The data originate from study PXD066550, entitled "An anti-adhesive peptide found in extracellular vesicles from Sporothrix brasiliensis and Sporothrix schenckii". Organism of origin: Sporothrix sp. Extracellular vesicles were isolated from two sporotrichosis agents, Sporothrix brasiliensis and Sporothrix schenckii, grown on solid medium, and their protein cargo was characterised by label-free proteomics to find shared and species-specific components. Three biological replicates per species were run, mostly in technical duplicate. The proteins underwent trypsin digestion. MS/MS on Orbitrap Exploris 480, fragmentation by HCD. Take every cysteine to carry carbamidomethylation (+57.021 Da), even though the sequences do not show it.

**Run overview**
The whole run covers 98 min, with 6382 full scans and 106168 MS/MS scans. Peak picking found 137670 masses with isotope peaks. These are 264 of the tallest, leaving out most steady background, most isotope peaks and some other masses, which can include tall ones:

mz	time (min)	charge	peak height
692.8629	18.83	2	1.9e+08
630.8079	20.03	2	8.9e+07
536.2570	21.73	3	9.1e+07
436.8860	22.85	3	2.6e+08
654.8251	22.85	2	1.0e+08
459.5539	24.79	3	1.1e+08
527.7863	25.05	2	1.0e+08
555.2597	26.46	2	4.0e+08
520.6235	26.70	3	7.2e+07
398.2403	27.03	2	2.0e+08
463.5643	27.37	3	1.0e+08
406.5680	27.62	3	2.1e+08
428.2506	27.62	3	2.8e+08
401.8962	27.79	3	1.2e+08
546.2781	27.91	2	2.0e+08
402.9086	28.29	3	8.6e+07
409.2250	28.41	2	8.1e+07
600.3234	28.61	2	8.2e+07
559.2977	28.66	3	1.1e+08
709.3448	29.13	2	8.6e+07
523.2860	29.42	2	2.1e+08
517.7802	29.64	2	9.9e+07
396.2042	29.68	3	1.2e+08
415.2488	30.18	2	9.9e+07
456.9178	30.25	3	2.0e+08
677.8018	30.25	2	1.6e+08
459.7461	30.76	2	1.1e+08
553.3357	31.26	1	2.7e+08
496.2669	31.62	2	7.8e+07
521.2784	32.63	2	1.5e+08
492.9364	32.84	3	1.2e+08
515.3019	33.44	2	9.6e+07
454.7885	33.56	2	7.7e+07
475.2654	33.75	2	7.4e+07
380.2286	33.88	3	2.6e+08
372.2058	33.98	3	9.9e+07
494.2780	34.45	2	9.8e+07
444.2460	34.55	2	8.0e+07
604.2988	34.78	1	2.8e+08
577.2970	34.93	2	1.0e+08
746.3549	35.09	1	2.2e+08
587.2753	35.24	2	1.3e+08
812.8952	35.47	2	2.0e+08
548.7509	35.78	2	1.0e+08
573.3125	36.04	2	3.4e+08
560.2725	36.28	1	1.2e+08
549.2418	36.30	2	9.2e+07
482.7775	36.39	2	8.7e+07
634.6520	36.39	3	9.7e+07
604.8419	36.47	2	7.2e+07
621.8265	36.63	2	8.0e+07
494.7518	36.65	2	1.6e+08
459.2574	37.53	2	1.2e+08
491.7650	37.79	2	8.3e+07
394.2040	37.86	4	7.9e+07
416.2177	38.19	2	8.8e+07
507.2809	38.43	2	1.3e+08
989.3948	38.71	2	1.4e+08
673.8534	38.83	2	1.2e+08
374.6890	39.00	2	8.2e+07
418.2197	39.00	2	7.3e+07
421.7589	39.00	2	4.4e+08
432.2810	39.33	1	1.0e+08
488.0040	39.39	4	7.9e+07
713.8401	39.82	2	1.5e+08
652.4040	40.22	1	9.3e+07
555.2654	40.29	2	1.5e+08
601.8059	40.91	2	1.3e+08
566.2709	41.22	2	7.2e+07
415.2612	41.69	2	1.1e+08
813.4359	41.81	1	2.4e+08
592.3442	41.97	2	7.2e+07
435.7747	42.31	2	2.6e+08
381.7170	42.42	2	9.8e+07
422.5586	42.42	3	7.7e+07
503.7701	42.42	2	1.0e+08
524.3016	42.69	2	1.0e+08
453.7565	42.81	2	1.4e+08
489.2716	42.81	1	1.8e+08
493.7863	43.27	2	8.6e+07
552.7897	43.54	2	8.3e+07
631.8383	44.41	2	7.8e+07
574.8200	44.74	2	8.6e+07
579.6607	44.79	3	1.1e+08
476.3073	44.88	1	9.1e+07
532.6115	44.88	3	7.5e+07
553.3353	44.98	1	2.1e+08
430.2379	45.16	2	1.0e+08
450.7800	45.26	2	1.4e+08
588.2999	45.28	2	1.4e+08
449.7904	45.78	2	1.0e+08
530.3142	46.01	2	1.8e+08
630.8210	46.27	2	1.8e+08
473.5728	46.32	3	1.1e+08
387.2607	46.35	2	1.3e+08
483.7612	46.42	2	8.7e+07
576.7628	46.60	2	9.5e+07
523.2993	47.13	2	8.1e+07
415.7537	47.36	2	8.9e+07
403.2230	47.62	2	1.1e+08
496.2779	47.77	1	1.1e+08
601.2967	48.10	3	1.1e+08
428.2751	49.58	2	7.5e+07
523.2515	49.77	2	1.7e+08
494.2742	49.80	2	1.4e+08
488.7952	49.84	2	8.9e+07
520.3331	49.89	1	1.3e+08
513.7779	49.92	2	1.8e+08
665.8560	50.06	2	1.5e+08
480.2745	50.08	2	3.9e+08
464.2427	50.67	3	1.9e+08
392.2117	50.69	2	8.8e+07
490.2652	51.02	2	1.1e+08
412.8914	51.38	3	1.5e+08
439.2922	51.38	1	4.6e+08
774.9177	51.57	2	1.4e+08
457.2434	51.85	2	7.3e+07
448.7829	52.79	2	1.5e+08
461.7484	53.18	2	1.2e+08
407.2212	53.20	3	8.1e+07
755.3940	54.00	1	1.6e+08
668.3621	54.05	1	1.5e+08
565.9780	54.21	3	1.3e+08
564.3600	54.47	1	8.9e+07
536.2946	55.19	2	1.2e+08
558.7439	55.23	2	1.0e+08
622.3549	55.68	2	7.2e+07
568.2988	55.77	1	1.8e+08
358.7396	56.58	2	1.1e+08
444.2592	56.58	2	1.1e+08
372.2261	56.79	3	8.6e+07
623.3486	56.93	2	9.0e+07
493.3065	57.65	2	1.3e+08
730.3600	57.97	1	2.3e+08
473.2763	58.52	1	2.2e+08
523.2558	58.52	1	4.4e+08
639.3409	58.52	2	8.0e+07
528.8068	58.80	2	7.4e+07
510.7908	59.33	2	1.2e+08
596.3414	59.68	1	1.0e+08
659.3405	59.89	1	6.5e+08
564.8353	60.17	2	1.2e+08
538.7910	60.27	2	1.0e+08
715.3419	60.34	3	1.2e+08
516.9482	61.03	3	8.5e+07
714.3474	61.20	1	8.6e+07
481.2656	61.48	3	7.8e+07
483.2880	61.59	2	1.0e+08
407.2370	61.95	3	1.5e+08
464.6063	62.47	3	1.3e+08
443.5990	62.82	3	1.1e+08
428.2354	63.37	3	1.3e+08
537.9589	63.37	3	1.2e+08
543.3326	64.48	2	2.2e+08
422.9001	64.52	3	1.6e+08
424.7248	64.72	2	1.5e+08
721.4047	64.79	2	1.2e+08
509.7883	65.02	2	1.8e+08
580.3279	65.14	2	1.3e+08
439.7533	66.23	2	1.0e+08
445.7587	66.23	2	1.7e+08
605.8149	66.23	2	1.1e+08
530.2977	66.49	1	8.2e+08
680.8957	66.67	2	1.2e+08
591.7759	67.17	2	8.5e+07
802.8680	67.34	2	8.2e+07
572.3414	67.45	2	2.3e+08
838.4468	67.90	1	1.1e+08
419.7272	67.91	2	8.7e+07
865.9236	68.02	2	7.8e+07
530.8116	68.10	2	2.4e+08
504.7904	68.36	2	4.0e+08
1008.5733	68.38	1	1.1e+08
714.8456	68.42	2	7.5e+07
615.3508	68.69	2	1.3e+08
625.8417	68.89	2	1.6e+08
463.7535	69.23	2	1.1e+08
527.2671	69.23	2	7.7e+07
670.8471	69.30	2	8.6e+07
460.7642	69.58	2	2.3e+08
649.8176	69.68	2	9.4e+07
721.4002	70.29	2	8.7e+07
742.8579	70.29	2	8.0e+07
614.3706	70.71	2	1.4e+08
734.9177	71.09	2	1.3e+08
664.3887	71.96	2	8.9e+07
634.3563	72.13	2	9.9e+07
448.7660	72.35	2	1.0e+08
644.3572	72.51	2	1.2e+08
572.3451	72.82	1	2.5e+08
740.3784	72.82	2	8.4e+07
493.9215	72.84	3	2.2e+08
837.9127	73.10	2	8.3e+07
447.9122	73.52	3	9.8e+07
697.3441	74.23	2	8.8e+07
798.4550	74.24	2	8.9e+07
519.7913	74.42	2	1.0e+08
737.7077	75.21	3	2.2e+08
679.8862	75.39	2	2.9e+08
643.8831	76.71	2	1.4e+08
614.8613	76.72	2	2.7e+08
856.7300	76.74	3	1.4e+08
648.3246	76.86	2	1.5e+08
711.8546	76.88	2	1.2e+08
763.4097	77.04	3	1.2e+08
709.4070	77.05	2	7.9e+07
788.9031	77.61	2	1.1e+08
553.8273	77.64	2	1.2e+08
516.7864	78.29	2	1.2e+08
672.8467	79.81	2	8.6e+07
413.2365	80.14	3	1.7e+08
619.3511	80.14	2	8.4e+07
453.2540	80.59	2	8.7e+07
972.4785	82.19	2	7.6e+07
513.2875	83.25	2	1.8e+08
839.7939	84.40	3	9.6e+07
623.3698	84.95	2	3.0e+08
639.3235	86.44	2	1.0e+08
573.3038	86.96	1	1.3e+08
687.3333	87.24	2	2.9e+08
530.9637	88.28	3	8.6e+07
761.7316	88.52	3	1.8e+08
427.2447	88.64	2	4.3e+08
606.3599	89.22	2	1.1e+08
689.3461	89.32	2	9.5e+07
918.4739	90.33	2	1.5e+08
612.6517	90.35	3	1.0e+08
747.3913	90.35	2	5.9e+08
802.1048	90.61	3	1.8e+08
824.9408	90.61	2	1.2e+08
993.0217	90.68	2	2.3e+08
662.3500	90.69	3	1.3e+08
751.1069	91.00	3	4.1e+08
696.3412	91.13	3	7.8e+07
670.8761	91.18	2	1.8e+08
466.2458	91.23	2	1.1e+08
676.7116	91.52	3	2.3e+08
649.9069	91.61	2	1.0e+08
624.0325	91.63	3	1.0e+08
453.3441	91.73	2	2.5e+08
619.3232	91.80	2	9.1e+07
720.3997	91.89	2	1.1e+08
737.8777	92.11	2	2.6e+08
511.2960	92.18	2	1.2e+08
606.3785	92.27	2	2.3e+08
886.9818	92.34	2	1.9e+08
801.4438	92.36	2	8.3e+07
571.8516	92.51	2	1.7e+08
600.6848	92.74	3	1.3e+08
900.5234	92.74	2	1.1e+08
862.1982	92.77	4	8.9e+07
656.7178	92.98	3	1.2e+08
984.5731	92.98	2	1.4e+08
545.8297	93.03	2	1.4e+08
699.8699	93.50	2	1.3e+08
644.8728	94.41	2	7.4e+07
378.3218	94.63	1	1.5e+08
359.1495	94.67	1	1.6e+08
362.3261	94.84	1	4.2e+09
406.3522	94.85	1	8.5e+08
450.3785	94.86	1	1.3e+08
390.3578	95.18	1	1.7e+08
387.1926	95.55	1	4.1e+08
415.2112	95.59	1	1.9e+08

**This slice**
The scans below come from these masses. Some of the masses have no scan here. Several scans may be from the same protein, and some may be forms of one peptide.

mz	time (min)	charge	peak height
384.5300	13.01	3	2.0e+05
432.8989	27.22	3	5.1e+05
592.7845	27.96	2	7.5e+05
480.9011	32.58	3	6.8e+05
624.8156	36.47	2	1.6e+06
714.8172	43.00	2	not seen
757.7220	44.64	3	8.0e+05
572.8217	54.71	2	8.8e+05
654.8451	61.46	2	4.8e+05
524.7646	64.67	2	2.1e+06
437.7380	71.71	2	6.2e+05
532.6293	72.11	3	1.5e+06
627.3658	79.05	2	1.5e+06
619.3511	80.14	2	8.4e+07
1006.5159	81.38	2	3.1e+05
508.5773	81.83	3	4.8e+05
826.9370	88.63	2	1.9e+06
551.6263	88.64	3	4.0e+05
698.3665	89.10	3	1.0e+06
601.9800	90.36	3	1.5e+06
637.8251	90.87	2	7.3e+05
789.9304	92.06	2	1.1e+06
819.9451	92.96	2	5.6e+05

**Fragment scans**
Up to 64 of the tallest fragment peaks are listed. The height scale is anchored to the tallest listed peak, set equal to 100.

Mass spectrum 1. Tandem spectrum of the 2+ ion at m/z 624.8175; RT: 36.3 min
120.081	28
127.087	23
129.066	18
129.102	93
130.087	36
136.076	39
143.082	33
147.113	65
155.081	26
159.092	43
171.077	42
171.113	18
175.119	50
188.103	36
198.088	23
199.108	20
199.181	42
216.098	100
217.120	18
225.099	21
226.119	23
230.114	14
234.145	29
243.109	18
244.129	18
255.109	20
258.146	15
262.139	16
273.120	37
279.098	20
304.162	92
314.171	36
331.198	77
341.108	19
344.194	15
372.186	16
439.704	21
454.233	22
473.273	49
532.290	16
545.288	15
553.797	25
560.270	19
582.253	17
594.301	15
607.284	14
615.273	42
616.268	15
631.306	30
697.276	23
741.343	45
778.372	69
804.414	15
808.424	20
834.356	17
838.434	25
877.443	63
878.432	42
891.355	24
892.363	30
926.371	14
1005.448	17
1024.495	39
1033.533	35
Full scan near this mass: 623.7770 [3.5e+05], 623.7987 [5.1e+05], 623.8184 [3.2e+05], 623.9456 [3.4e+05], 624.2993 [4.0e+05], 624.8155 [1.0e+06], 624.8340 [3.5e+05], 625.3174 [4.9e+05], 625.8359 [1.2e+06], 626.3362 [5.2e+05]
ID: NTGVVFANDPSK - firm
Protein: rRNA (Cytosine-C5-)-methyltransferase nop2 (NOP2, A0ABP0BDF0, Sporothrix eucalyptigena)
Annotation: 216.098: b2, 129.102: y1-H2O, 331.198: y3, 778.372: y7, 147.113: y1, 877.443: y8, 273.120: b3, 188.103: a2, 314.171: y3-NH3, 130.087: y1-NH3, 1033.533: y10, 631.306: y6, 234.145: y2, 120.081: immonium F, 198.088: b2-H2O, 454.233: b5-NH3, 255.109: b3-H2O, 560.270: y5, 217.120: y2-NH3, 372.186: b4, 258.146: int(TGV), 344.194: a4

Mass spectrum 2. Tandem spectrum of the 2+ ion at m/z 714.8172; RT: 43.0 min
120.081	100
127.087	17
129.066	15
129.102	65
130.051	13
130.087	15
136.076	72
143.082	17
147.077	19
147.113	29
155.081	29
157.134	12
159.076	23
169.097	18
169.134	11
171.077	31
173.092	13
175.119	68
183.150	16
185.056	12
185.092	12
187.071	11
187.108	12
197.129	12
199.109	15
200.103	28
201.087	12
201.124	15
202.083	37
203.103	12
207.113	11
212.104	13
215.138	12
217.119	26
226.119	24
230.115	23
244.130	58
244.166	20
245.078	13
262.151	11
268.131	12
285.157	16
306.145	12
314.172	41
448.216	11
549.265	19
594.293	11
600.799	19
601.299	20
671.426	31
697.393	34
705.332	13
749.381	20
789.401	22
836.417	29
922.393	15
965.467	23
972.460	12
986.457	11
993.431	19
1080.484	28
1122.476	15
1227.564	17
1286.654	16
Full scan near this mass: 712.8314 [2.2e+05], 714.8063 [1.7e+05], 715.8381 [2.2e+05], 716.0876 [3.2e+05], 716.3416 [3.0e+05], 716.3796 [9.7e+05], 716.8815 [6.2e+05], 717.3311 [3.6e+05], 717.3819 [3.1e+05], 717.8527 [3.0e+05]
ID: SNFDESSLTGESR - firm
Protein: HMA domain-containing protein (SEUCBS140593_001041, A0ABP0AVA6, Sporothrix eucalyptigena)
Annotation: 120.081: immonium F, 175.119: y1, 202.083: b2, 836.417: y8, 1080.484: y10, 965.467: y9, 749.381: y7, 549.265: y5, 1227.564: y11, 185.056: b2-NH3, 262.151: y2, 448.216: y4

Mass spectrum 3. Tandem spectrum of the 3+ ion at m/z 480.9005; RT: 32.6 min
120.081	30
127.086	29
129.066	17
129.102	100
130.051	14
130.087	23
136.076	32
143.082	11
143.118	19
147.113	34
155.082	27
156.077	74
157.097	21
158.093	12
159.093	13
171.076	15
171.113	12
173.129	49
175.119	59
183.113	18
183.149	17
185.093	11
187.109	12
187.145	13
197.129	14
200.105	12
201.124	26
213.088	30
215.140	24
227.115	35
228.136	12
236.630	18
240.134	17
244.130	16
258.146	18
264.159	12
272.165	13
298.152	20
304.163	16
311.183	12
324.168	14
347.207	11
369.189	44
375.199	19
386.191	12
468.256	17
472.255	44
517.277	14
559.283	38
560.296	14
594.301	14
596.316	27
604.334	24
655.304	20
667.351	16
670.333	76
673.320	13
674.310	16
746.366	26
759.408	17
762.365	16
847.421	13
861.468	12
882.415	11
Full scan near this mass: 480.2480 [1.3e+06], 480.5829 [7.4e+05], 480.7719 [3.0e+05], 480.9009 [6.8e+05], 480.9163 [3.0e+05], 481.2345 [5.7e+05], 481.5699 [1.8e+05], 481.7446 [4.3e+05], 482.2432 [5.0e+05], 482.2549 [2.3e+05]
ID: GPRPFDPDSPAQ[Deamidated]R - firm
Protein: Actin-related protein 5 (ARP5, A0ABP0C939, Sporothrix eucalyptigena)
Annotation: 670.333: b6, 175.119: y1, 472.255: y4, 559.283: y5, 120.081: immonium F, 127.086: a2, 155.082: b2, 375.199: y3, 236.630: y4²⁺, 304.163: y2, 674.310: y6, 158.093: y1-NH3, 311.183: b3, 882.415: b8

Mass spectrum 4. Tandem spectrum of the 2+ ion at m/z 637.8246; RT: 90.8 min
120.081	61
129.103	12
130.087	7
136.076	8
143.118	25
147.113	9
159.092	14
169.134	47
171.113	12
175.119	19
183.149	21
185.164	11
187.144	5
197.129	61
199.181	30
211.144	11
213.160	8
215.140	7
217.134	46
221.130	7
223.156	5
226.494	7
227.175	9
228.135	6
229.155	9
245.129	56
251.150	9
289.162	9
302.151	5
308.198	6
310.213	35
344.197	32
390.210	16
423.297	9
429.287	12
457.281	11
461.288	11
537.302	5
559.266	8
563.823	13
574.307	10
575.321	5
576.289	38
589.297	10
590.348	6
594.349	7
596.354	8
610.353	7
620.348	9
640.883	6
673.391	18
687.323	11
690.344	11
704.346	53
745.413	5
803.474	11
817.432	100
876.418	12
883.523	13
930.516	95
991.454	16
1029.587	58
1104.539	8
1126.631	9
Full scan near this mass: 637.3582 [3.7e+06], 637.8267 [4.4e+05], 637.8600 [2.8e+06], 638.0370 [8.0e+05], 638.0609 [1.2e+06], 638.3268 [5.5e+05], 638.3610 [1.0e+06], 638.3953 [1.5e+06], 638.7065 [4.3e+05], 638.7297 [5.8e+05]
ID: GILDWTGLEDR - good
Protein: Actin-related protein 5 (ARP5, A0ABP0C939, Sporothrix eucalyptigena)
Annotation: 143.118: a2, 175.119: y1, 991.454: y8, 159.092: immonium W, 876.418: y7, 171.113: b2, 690.344: y6, 589.297: y5, 1104.539: y9

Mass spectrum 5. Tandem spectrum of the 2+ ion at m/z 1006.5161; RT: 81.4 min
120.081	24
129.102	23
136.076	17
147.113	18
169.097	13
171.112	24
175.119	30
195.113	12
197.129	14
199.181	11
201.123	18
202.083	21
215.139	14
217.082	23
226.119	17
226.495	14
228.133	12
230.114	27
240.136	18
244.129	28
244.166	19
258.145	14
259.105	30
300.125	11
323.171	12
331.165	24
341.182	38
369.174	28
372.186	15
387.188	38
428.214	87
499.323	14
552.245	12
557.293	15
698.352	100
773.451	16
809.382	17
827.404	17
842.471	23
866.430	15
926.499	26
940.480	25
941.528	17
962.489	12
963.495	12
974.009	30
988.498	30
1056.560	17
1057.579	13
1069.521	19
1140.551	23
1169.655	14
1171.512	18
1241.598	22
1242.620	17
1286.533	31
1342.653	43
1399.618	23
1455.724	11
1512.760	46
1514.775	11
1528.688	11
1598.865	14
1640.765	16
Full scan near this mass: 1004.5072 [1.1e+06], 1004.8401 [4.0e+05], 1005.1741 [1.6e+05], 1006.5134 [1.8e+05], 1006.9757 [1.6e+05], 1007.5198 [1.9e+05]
ID: VAAEVGITEAELEPYGAYK picked at isotope +2 - good
Protein: Tetrahydrofolate synthase (ADE3, A0ABP0C6G8, Sporothrix eucalyptigena)
Annotation: 698.352: y6, 940.480: y8, 171.112: b2, 129.102: y1-H2O, 1140.551: y10, 1069.521: y9, 147.113: y1, 136.076: immonium Y, 809.382: y7-H2O, 827.404: y7

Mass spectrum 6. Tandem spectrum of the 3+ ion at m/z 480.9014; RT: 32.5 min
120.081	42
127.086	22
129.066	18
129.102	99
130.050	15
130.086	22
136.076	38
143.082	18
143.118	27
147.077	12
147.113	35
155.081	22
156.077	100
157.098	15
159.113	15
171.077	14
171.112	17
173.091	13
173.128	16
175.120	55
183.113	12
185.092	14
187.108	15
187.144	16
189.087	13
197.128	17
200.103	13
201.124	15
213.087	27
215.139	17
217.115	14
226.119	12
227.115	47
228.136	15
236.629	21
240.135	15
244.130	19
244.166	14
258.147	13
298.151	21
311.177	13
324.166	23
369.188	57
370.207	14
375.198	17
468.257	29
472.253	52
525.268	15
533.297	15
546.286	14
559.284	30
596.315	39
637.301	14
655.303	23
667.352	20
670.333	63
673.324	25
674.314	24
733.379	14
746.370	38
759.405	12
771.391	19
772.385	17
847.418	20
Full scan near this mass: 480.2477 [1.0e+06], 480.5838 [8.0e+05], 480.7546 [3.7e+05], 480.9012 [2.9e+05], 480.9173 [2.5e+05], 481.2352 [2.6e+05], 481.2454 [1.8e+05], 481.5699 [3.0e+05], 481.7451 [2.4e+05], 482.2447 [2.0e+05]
Same precursor as scan 3 and at about the same time. Shared peaks include that scan's b2, b6, y1, y3, y4, y4²⁺, y5 and y6.
ID: GPRPFDPDSPAQ[Deamidated]R - firm
Protein: Actin-related protein 5 (ARP5, A0ABP0C939, Sporothrix eucalyptigena)
Annotation: 670.333: b6, 175.120: y1, 472.253: y4, 120.081: immonium F, 559.284: y5, 674.314: y6, 155.081: b2, 127.086: a2, 236.629: y4²⁺, 375.198: y3

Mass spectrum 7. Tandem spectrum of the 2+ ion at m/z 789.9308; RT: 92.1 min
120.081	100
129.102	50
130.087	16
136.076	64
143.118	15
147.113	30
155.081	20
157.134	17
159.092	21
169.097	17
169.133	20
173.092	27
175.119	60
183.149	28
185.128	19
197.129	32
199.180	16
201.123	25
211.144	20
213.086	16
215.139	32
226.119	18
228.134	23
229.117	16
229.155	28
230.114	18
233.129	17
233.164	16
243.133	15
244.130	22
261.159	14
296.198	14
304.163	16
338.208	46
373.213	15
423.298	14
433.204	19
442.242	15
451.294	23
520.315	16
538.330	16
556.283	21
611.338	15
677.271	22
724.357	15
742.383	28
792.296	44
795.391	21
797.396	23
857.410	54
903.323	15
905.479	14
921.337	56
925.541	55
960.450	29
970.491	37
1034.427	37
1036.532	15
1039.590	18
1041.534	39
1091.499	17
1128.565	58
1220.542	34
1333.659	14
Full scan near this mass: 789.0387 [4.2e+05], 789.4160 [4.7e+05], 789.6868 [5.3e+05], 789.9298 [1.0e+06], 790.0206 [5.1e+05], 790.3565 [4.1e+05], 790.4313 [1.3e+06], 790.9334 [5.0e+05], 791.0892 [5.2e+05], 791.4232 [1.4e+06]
ID: [Gln->pyro-Glu]-QLLLSAIDSVNHASK - firm
Protein: rRNA (Cytosine-C5-)-methyltransferase nop2 (NOP2, A0ABP0BDF0, Sporothrix eucalyptigena)
Annotation: 1128.565: y11, 857.410: y8, 129.102: y1-H2O, 338.208: b3, 1041.534: y10, 970.491: y9, 197.129: a2, 147.113: y1, 742.383: y7, 451.294: b4, 556.283: y5, 538.330: b5, 520.315: b5-H2O, 130.087: y1-NH3, 442.242: y4, 423.298: a4

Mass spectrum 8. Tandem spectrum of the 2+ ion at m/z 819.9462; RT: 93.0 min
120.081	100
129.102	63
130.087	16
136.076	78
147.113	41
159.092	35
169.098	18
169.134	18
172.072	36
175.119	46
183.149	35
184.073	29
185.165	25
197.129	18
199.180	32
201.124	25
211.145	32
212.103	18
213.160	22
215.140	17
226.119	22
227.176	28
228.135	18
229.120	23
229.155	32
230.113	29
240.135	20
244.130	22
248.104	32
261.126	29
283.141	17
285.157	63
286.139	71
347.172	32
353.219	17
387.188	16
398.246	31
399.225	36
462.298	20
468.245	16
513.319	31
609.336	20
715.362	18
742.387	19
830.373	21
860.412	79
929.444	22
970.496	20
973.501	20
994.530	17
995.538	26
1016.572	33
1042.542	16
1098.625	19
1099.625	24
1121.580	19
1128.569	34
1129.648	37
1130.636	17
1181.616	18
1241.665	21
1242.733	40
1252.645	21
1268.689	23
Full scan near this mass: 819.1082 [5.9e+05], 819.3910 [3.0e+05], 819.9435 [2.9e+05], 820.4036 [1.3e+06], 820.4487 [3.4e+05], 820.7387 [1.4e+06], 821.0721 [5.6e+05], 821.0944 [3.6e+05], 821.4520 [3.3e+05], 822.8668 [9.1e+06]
ID: [Carbamyl]-QLLLSAIDSVNHASK - tentative
Protein: rRNA (Cytosine-C5-)-methyltransferase nop2 (NOP2, A0ABP0BDF0, Sporothrix eucalyptigena), if the peptide is right
Annotation: 285.157: b2, 129.102: y1-H2O, 147.113: y1, 172.072: b1, 1128.569: y11, 398.246: b3, 1241.665: y12, 970.496: y9, 742.387: y7, 130.087: y1-NH3

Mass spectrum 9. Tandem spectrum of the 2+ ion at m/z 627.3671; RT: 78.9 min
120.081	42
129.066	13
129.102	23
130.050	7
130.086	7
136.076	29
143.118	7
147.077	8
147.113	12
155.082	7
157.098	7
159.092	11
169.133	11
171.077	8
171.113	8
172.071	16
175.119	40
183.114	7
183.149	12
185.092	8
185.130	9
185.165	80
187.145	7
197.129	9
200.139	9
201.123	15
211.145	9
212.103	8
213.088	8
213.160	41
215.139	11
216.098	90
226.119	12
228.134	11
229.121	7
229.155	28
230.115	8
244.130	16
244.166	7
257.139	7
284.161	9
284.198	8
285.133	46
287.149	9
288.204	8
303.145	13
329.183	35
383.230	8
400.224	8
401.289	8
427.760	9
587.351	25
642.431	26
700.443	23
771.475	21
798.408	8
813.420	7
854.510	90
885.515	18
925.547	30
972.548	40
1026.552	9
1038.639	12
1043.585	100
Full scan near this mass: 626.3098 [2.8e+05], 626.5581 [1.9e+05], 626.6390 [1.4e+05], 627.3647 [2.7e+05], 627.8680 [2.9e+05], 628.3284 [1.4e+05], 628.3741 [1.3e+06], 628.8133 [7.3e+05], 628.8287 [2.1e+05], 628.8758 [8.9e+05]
ID: TNLAPDLQLLR - firm
Protein: rRNA (Cytosine-C5-)-methyltransferase nop2 (NOP2, A0ABP0BDF0, Sporothrix eucalyptigena)
Annotation: 854.510: y7, 216.098: b2, 175.119: y1, 329.183: b3, 925.547: y8, 642.431: y5, 1038.639: y9, 427.760: y7²⁺, 400.224: b4, 401.289: y3, 288.204: y2

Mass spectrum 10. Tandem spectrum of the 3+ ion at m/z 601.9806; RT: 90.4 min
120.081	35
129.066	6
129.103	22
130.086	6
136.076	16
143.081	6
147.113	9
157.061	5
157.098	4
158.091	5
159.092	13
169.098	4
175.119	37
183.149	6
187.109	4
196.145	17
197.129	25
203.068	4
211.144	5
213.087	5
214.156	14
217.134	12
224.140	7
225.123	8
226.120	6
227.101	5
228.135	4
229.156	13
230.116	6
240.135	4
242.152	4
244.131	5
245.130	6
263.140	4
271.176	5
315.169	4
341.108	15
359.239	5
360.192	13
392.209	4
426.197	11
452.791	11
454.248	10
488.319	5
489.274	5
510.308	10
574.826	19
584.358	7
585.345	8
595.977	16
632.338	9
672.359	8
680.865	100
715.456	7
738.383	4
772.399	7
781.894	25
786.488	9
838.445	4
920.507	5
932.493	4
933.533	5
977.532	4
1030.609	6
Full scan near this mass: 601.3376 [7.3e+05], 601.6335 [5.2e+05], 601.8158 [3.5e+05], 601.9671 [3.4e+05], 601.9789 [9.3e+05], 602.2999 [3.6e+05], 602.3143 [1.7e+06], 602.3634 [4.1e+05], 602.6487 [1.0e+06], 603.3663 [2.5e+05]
ID: QLSDPDEDRFLSLLR - firm
Protein: a variant or close relative of Phosphoinositide phosphatase sac1 (SAC1, A0ABP0D3E7, Sporothrix eucalyptigena)
Annotation: 680.865: y11²⁺, 175.119: y1, 120.081: immonium F, 781.894: y13²⁺, 574.826: y9²⁺, 595.977: p-H2O³⁺, 214.156: a2, 452.791: y7²⁺, 426.197: b4-H2O, 510.308: y8²⁺, 632.338: y10²⁺, 225.123: b2-NH3, 672.359: y11-NH3²⁺, 224.140: b2-H2O, 158.091: y1-NH3, 213.087: int(DP), 271.176: y2-NH3, 488.319: y4, 738.383: y12²⁺, 838.445: y14²⁺, 242.152: b2, 203.068: int(SD)

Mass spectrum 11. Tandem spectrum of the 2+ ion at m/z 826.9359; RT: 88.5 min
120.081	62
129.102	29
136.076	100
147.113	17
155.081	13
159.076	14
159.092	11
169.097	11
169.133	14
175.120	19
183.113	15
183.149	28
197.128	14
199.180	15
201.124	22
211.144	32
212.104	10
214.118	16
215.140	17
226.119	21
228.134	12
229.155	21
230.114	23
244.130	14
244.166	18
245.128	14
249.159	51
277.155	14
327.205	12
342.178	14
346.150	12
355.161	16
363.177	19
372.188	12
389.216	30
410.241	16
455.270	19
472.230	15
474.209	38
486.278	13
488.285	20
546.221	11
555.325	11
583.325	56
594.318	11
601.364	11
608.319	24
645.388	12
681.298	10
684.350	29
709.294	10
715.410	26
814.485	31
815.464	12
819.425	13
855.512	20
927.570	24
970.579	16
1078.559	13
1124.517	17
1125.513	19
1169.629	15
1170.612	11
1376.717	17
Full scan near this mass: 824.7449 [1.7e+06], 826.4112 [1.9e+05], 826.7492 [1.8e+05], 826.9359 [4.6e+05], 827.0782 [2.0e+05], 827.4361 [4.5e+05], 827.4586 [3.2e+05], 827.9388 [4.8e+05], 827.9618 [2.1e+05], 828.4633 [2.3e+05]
ID: IYGDNYLVNLVNQK - firm
Protein: Phosphoinositide phosphatase sac1 (SAC1, A0ABP0D3E7, Sporothrix eucalyptigena)
Annotation: 136.076: immonium Y, 249.159: a2, 814.485: y7, 389.216: y3, 129.102: y1-H2O, 715.410: y6, 927.570: y8, 488.285: y4, 147.113: y1, 1376.717: y12, 342.178: int(VNQ), 277.155: b2, 372.188: y3-NH3, 327.205: int(LVN), 601.364: y5, 546.221: b5-NH3, 594.318: y10-NH3²⁺, 709.294: b6-NH3

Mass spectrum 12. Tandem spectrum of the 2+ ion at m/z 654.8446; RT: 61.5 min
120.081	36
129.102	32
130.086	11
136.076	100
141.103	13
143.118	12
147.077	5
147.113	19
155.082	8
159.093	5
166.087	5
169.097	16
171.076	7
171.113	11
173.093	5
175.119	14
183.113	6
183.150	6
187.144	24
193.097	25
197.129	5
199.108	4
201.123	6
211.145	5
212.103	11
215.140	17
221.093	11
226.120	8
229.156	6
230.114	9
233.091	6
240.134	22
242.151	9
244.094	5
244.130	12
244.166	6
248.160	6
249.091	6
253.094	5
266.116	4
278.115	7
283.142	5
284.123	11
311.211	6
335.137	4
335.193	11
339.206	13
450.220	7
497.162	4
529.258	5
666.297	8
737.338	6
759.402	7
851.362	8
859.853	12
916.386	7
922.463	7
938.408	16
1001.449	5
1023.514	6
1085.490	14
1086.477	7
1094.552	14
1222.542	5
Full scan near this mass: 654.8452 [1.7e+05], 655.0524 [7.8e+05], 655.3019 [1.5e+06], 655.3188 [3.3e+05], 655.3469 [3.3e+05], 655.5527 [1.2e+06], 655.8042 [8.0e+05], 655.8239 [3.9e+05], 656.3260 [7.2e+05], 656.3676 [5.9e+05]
ID: TIATYEDINLR - firm
Protein: Importin beta-2 subunit (SEUCBS140593_004751, A0ABP0BQW8, Sporothrix eucalyptigena)
Annotation: 136.076: immonium Y, 187.144: a2, 215.140: b2, 175.119: y1, 1094.552: y9, 759.402: y6, 922.463: y7, 1023.514: y8, 197.129: b2-H2O

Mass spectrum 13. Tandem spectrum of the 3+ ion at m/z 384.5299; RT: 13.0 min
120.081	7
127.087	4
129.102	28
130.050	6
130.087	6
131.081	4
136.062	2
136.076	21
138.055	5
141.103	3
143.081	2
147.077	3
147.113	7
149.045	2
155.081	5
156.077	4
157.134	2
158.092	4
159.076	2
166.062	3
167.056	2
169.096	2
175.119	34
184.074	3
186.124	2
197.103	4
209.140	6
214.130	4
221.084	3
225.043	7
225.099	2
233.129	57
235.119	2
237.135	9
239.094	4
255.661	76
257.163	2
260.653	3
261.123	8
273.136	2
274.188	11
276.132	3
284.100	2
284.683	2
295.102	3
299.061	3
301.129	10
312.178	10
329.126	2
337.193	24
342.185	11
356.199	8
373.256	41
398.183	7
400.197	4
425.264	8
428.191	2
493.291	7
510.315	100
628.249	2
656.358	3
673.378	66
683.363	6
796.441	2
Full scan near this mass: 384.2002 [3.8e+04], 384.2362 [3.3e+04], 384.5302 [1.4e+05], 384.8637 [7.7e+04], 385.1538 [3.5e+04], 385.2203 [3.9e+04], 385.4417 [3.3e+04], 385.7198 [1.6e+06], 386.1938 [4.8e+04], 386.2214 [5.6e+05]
ID: AM[Oxidation]HSANVLHR - good
Protein: Mitogen-activated protein kinase (tmk1, A0ABP0CU07, Sporothrix eucalyptigena)
Annotation: 175.119: y1, 312.178: y2, 425.264: y3, 155.081: b2-CH4SO, 158.092: y1-NH3, 628.249: b6, 796.441: y7

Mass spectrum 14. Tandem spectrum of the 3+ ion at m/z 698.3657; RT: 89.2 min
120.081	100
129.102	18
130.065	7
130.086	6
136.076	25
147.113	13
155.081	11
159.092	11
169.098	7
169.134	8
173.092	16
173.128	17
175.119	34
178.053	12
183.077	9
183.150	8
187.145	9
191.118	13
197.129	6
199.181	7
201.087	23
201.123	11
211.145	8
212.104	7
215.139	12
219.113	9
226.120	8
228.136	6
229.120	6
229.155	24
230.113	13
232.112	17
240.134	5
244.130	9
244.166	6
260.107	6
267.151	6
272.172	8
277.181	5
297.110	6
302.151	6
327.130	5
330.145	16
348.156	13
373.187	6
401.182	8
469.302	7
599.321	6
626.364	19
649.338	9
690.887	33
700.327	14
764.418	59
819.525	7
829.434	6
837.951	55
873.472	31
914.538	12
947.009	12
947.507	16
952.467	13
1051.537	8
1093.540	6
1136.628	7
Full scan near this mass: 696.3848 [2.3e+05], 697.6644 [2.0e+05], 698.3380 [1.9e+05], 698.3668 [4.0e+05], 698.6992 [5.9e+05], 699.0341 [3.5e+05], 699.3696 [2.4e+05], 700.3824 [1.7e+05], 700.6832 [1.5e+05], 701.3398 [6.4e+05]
ID: EAFAFFEANETPRPVVLR - good
Protein: rRNA (Cytosine-C5-)-methyltransferase nop2 (NOP2, A0ABP0BDF0, Sporothrix eucalyptigena)
Annotation: 120.081: immonium F, 764.418: y13²⁺, 837.951: y14²⁺, 175.119: y1, 690.887: y12²⁺, 873.472: y15²⁺, 201.087: b2, 626.364: y11²⁺, 330.145: b3-H2O, 173.092: a2, 947.507: y16²⁺ isotope, 348.156: b3, 191.118: int(AF-CO), 947.009: y16²⁺, 183.077: b2-H2O, 219.113: int(AF), 169.134: int(PV-CO), 401.182: b4-H2O, 819.525: y7-NH3, 469.302: y8²⁺, 197.129: int(PV), 829.434: y14-NH3²⁺

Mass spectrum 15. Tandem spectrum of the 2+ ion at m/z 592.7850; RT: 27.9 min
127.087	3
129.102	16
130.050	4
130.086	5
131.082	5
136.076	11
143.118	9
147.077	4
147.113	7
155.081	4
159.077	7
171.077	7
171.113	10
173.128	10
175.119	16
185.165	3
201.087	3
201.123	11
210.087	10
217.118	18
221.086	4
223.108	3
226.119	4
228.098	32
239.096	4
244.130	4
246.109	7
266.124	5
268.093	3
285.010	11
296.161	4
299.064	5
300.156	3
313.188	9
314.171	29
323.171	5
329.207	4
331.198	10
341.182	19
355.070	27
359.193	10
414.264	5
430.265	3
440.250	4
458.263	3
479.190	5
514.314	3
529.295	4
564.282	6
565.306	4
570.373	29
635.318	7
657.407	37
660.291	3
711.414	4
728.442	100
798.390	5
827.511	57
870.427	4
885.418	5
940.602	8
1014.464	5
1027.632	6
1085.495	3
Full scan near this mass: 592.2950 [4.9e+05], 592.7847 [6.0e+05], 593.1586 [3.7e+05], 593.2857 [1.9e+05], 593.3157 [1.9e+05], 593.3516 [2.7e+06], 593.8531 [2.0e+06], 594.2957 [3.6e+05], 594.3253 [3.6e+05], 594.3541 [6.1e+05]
ID: VAQ[Deamidated]SYAGTGAMK - good
Protein: Phosphoinositide phosphatase sac1 (SAC1, A0ABP0D3E7, Sporothrix eucalyptigena)
Annotation: 129.102: y1-H2O, 136.076: immonium Y, 171.113: b2, 143.118: a2, 147.113: y1, 635.318: y7, 564.282: y6, 1014.464: y10, 130.086: y1-NH3, 885.418: y9, 1085.495: y11, 300.156: b3

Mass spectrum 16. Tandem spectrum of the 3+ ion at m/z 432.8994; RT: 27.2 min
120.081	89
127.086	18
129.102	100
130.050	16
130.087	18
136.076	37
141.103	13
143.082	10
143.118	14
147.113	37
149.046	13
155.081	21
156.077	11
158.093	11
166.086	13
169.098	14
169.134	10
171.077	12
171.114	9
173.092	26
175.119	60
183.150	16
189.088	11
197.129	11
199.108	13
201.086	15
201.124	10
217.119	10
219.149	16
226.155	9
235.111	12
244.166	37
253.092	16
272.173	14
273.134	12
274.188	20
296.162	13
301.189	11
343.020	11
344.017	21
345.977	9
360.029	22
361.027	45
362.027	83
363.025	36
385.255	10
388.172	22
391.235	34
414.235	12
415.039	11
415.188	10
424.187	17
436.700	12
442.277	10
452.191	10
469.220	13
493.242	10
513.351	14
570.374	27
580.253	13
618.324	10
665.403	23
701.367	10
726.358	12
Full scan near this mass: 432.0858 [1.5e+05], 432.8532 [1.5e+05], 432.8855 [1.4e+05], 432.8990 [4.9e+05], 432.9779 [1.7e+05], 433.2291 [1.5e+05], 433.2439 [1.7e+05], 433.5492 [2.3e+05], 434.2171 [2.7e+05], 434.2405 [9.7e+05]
ID: DHAQQFGPLRK - good
Protein: Uncharacterized protein (SEUCBS140593_010336, A0ABP0D2U2, Sporothrix eucalyptigena)
Annotation: 129.102: y1-H2O, 120.081: immonium F, 147.113: y1, 570.374: y5, 130.087: y1-NH3, 253.092: b2, 513.351: y4, 580.253: b5, 452.191: b4

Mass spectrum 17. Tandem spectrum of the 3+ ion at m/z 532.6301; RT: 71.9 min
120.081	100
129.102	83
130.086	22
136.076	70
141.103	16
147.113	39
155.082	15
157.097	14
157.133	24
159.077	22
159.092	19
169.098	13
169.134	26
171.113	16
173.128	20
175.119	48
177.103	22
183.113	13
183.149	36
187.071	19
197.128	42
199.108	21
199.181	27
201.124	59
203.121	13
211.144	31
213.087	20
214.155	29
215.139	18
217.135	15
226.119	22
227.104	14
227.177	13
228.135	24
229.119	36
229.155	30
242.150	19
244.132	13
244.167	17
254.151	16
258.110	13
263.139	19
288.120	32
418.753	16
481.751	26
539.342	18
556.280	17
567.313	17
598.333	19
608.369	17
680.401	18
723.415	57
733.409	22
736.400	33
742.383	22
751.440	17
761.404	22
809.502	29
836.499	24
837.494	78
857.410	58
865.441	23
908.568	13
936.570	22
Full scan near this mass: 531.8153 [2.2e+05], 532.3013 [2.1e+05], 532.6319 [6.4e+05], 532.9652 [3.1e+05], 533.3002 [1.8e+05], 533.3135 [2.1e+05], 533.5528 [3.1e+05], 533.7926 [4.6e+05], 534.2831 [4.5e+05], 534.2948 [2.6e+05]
Relative to scan 7, this peptide measures about 17.02 Da heavier. Recurring here: scan 7's y1, y5, y7 and y8.
ID: QLLLSAIDSVNHASK - good
Protein: rRNA (Cytosine-C5-)-methyltransferase nop2 (NOP2, A0ABP0BDF0, Sporothrix eucalyptigena)
Annotation: 129.102: y1-H2O, 857.410: y8, 147.113: y1, 214.155: a2, 130.086: y1-NH3, 742.383: y7, 242.150: b2, 556.280: y5

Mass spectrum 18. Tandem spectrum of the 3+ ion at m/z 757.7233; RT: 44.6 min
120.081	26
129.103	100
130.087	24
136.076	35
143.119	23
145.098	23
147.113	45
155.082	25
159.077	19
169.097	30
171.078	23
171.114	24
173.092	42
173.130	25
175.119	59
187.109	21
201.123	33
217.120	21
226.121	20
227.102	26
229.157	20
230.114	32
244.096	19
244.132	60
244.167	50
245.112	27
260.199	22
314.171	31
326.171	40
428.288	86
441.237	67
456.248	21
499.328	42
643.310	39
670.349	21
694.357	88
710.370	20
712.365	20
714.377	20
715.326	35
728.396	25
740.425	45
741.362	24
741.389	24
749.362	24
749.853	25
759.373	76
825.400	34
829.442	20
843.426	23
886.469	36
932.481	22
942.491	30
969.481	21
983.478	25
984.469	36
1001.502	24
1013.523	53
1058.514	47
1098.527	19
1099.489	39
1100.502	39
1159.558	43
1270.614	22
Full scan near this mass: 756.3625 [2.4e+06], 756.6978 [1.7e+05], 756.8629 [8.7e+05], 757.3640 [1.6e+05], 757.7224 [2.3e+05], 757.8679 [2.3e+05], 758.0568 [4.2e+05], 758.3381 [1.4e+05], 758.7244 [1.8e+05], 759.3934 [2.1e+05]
ID: LKEQNETVAVTGDGTNDAPALK - firm
Protein: a variant or close relative of Calcium-transporting ATPase (PMC1_3, A0ABP0B6Y8, Sporothrix eucalyptigena)
Annotation: 129.103: y1-H2O, 428.288: y4, 1013.523: b9, 1058.514: y11, 147.113: y1, 1159.558: y12, 499.328: y5, 886.469: y9, 984.469: y10-NH3, 825.400: b7-H2O, 942.491: b8, 983.478: y10-H2O, 728.396: y7, 1001.502: y10, 130.087: y1-NH3, 843.426: b7, 260.199: y2, 710.370: y7-H2O, 829.442: y8

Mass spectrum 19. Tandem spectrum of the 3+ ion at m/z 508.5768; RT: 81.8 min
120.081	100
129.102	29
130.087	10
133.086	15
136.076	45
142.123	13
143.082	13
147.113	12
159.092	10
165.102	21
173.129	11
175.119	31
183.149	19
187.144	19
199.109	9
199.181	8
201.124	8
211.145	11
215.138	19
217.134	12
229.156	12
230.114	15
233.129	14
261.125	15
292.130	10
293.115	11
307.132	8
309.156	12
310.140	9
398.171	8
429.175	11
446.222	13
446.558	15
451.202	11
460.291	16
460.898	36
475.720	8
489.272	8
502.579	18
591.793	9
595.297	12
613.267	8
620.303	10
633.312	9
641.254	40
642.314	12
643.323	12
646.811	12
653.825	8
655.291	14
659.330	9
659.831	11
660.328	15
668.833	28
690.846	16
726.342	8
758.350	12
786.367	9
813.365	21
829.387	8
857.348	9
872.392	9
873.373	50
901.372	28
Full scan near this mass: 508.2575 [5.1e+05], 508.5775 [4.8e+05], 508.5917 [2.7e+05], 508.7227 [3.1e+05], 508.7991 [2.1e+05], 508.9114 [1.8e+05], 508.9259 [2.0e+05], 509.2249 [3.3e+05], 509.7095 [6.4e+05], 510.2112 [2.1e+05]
ID: ITPFDHSMFCLR - firm
Protein: Mitogen-activated protein kinase (tmk1, A0ABP0CU07, Sporothrix eucalyptigena)
Annotation: 120.081: immonium F, 175.119: y1, 813.365: y6, 187.144: a2, 215.138: b2, 502.579: p-H2O³⁺, 655.291: y10²⁺, 595.297: y4, 726.342: y5, 475.720: y7²⁺

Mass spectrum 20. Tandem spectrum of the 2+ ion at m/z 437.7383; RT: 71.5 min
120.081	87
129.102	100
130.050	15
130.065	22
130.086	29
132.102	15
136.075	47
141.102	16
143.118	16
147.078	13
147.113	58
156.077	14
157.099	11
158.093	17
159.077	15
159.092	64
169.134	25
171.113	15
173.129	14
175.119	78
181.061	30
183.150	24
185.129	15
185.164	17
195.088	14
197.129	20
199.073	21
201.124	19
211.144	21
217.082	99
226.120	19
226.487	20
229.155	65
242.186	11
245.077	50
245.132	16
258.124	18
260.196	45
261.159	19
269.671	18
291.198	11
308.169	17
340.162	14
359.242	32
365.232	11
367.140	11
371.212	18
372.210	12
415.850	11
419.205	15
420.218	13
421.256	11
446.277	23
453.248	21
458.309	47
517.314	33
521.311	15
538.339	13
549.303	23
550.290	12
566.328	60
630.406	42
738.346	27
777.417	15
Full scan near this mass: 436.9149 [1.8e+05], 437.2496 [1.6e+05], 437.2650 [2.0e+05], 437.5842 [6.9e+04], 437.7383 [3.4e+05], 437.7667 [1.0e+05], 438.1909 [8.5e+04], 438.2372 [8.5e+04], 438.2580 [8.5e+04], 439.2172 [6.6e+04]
ID: DELAWLK - good
Protein: Calcium-transporting ATPase (PMC1_3, A0ABP0B6Y8, Sporothrix eucalyptigena)
Annotation: 129.102: y1-H2O, 217.082: a2, 159.092: immonium W, 147.113: y1, 245.077: b2, 260.196: y2, 517.314: y4, 130.086: y1-NH3, 446.277: y3, 242.186: y2-H2O

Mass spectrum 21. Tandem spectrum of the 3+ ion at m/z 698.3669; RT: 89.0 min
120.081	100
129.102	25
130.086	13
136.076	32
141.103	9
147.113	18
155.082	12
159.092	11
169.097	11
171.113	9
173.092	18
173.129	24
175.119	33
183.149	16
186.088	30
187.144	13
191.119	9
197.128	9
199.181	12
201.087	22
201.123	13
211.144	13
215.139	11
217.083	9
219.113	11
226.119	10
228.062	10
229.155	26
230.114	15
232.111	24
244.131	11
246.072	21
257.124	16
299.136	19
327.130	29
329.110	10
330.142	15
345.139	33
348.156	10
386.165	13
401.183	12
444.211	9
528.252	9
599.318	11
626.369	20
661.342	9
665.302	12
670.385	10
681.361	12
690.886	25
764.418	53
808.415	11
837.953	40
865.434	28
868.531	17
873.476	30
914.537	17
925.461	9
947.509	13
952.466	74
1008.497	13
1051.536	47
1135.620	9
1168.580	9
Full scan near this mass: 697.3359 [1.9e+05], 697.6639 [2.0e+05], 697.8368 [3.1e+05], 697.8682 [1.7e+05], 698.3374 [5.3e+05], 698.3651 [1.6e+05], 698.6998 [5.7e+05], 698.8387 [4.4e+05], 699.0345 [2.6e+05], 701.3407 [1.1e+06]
Same precursor as scan 14 and at about the same time. Shared peaks include scan 14's b2, b3, y1, y11²⁺, y12²⁺, y13²⁺, y14²⁺ and y15²⁺.
ID: EAFAFFEANETPRPVVLR - good
Protein: rRNA (Cytosine-C5-)-methyltransferase nop2 (NOP2, A0ABP0BDF0, Sporothrix eucalyptigena)
Annotation: 120.081: immonium F, 764.418: y13²⁺, 837.953: y14²⁺, 345.139: int(NET), 175.119: y1, 873.476: y15²⁺, 327.130: int(NET-H2O), 690.886: y12²⁺, 201.087: b2, 626.369: y11²⁺, 173.092: a2, 330.142: b3-H2O, 401.183: b4-H2O, 348.156: b3

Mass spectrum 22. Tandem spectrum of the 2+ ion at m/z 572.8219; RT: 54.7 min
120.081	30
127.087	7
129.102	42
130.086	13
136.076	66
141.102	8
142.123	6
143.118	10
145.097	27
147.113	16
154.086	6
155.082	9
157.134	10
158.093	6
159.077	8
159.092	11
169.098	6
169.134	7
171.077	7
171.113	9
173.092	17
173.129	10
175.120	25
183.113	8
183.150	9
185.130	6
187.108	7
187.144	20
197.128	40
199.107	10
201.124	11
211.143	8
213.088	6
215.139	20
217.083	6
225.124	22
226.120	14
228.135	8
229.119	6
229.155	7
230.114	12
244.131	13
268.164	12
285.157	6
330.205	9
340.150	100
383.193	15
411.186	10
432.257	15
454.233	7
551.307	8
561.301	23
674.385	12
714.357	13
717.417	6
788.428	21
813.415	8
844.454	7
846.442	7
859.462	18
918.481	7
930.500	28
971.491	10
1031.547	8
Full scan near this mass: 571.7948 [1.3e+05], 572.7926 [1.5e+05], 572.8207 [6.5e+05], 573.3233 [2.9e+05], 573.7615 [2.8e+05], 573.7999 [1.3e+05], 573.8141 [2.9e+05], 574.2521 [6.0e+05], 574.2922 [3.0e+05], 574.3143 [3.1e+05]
ID: LTAANIEGLSR - firm
Protein: rRNA (Cytosine-C5-)-methyltransferase nop2 (NOP2, A0ABP0BDF0, Sporothrix eucalyptigena)
Annotation: 197.128: b2-H2O, 930.500: y9, 175.120: y1, 561.301: y5, 788.428: y7, 187.144: a2, 215.139: b2, 859.462: y8, 432.257: y4, 226.120: int(TAA-H2O), 244.131: int(TAA), 674.385: y6, 268.164: b3-H2O, 1031.547: y10, 454.233: b5-NH3, 158.093: y1-NH3

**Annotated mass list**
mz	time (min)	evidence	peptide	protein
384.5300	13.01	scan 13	AM[Oxidation]HSANVLHR	tmk1
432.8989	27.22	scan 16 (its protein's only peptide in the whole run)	DHAQQFGPLRK	Uncharacterized protein (A0ABP0D2U2) (rests on one peptide)
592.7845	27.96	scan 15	VAQ[Deamidated]SYAGTGAMK	SAC1
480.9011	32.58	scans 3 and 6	GPRPFDPDSPAQ[Deamidated]R	ARP5
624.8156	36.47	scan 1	NTGVVFANDPSK	NOP2
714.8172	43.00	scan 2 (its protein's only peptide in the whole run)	SNFDESSLTGESR	HMA domain-containing protein (A0ABP0AVA6) (rests on one peptide)
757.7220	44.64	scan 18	LKEQNETVAVTGDGTNDAPALK	a variant or close relative of Calcium-transporting ATPase (A0ABP0B6Y8)
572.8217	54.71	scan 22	LTAANIEGLSR	NOP2
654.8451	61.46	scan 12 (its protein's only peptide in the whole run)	TIATYEDINLR	Importin beta-2 subunit (A0ABP0BQW8) (rests on one peptide)
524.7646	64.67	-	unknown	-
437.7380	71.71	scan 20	DELAWLK	Calcium-transporting ATPase (A0ABP0B6Y8)
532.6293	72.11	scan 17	QLLLSAIDSVNHASK	NOP2
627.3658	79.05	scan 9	TNLAPDLQLLR	NOP2
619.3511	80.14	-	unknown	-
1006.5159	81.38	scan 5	VAAEVGITEAELEPYGAYK picked at isotope +2	ADE3
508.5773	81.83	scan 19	ITPFDHSMFCLR	tmk1
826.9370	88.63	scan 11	IYGDNYLVNLVNQK	SAC1
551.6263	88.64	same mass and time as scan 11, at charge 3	IYGDNYLVNLVNQK	SAC1
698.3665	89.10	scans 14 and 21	EAFAFFEANETPRPVVLR	NOP2
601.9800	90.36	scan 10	QLSDPDEDRFLSLLR	a variant or close relative of SAC1
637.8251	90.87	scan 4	GILDWTGLEDR	ARP5
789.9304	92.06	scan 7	[Gln->pyro-Glu]-QLLLSAIDSVNHASK	NOP2
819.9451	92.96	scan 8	[Carbamyl]-QLLLSAIDSVNHASK (only a guess)	NOP2, if the peptide is right

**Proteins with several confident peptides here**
- Scans 1, 7, 9, 14, 17, 21 and 22: 5 peptides of rRNA (Cytosine-C5-)-methyltransferase nop2 (NOP2, A0ABP0BDF0, Sporothrix eucalyptigena). These scans cover residues 173-183, 237-247, 303-320, 415-426 and 500-514 of its 748 residues. Scan 8 may belong here too.
- Scans 3, 4 and 6: 2 peptides of Actin-related protein 5 (ARP5, A0ABP0C939, Sporothrix eucalyptigena). These scans cover residues 284-294 and 615-627 of its 764 residues.
- Scans 10, 11 and 15: 3 peptides of Phosphoinositide phosphatase sac1 (SAC1, A0ABP0D3E7, Sporothrix eucalyptigena) or of its close relatives.
- Scans 13 and 19: 2 peptides of Mitogen-activated protein kinase (tmk1, A0ABP0CU07, Sporothrix eucalyptigena). These scans cover residues 54-65 and 137-146 of its 355 residues.
- Scans 18 and 20: 2 peptides of Calcium-transporting ATPase (PMC1_3, A0ABP0B6Y8, Sporothrix eucalyptigena) or of its close relatives.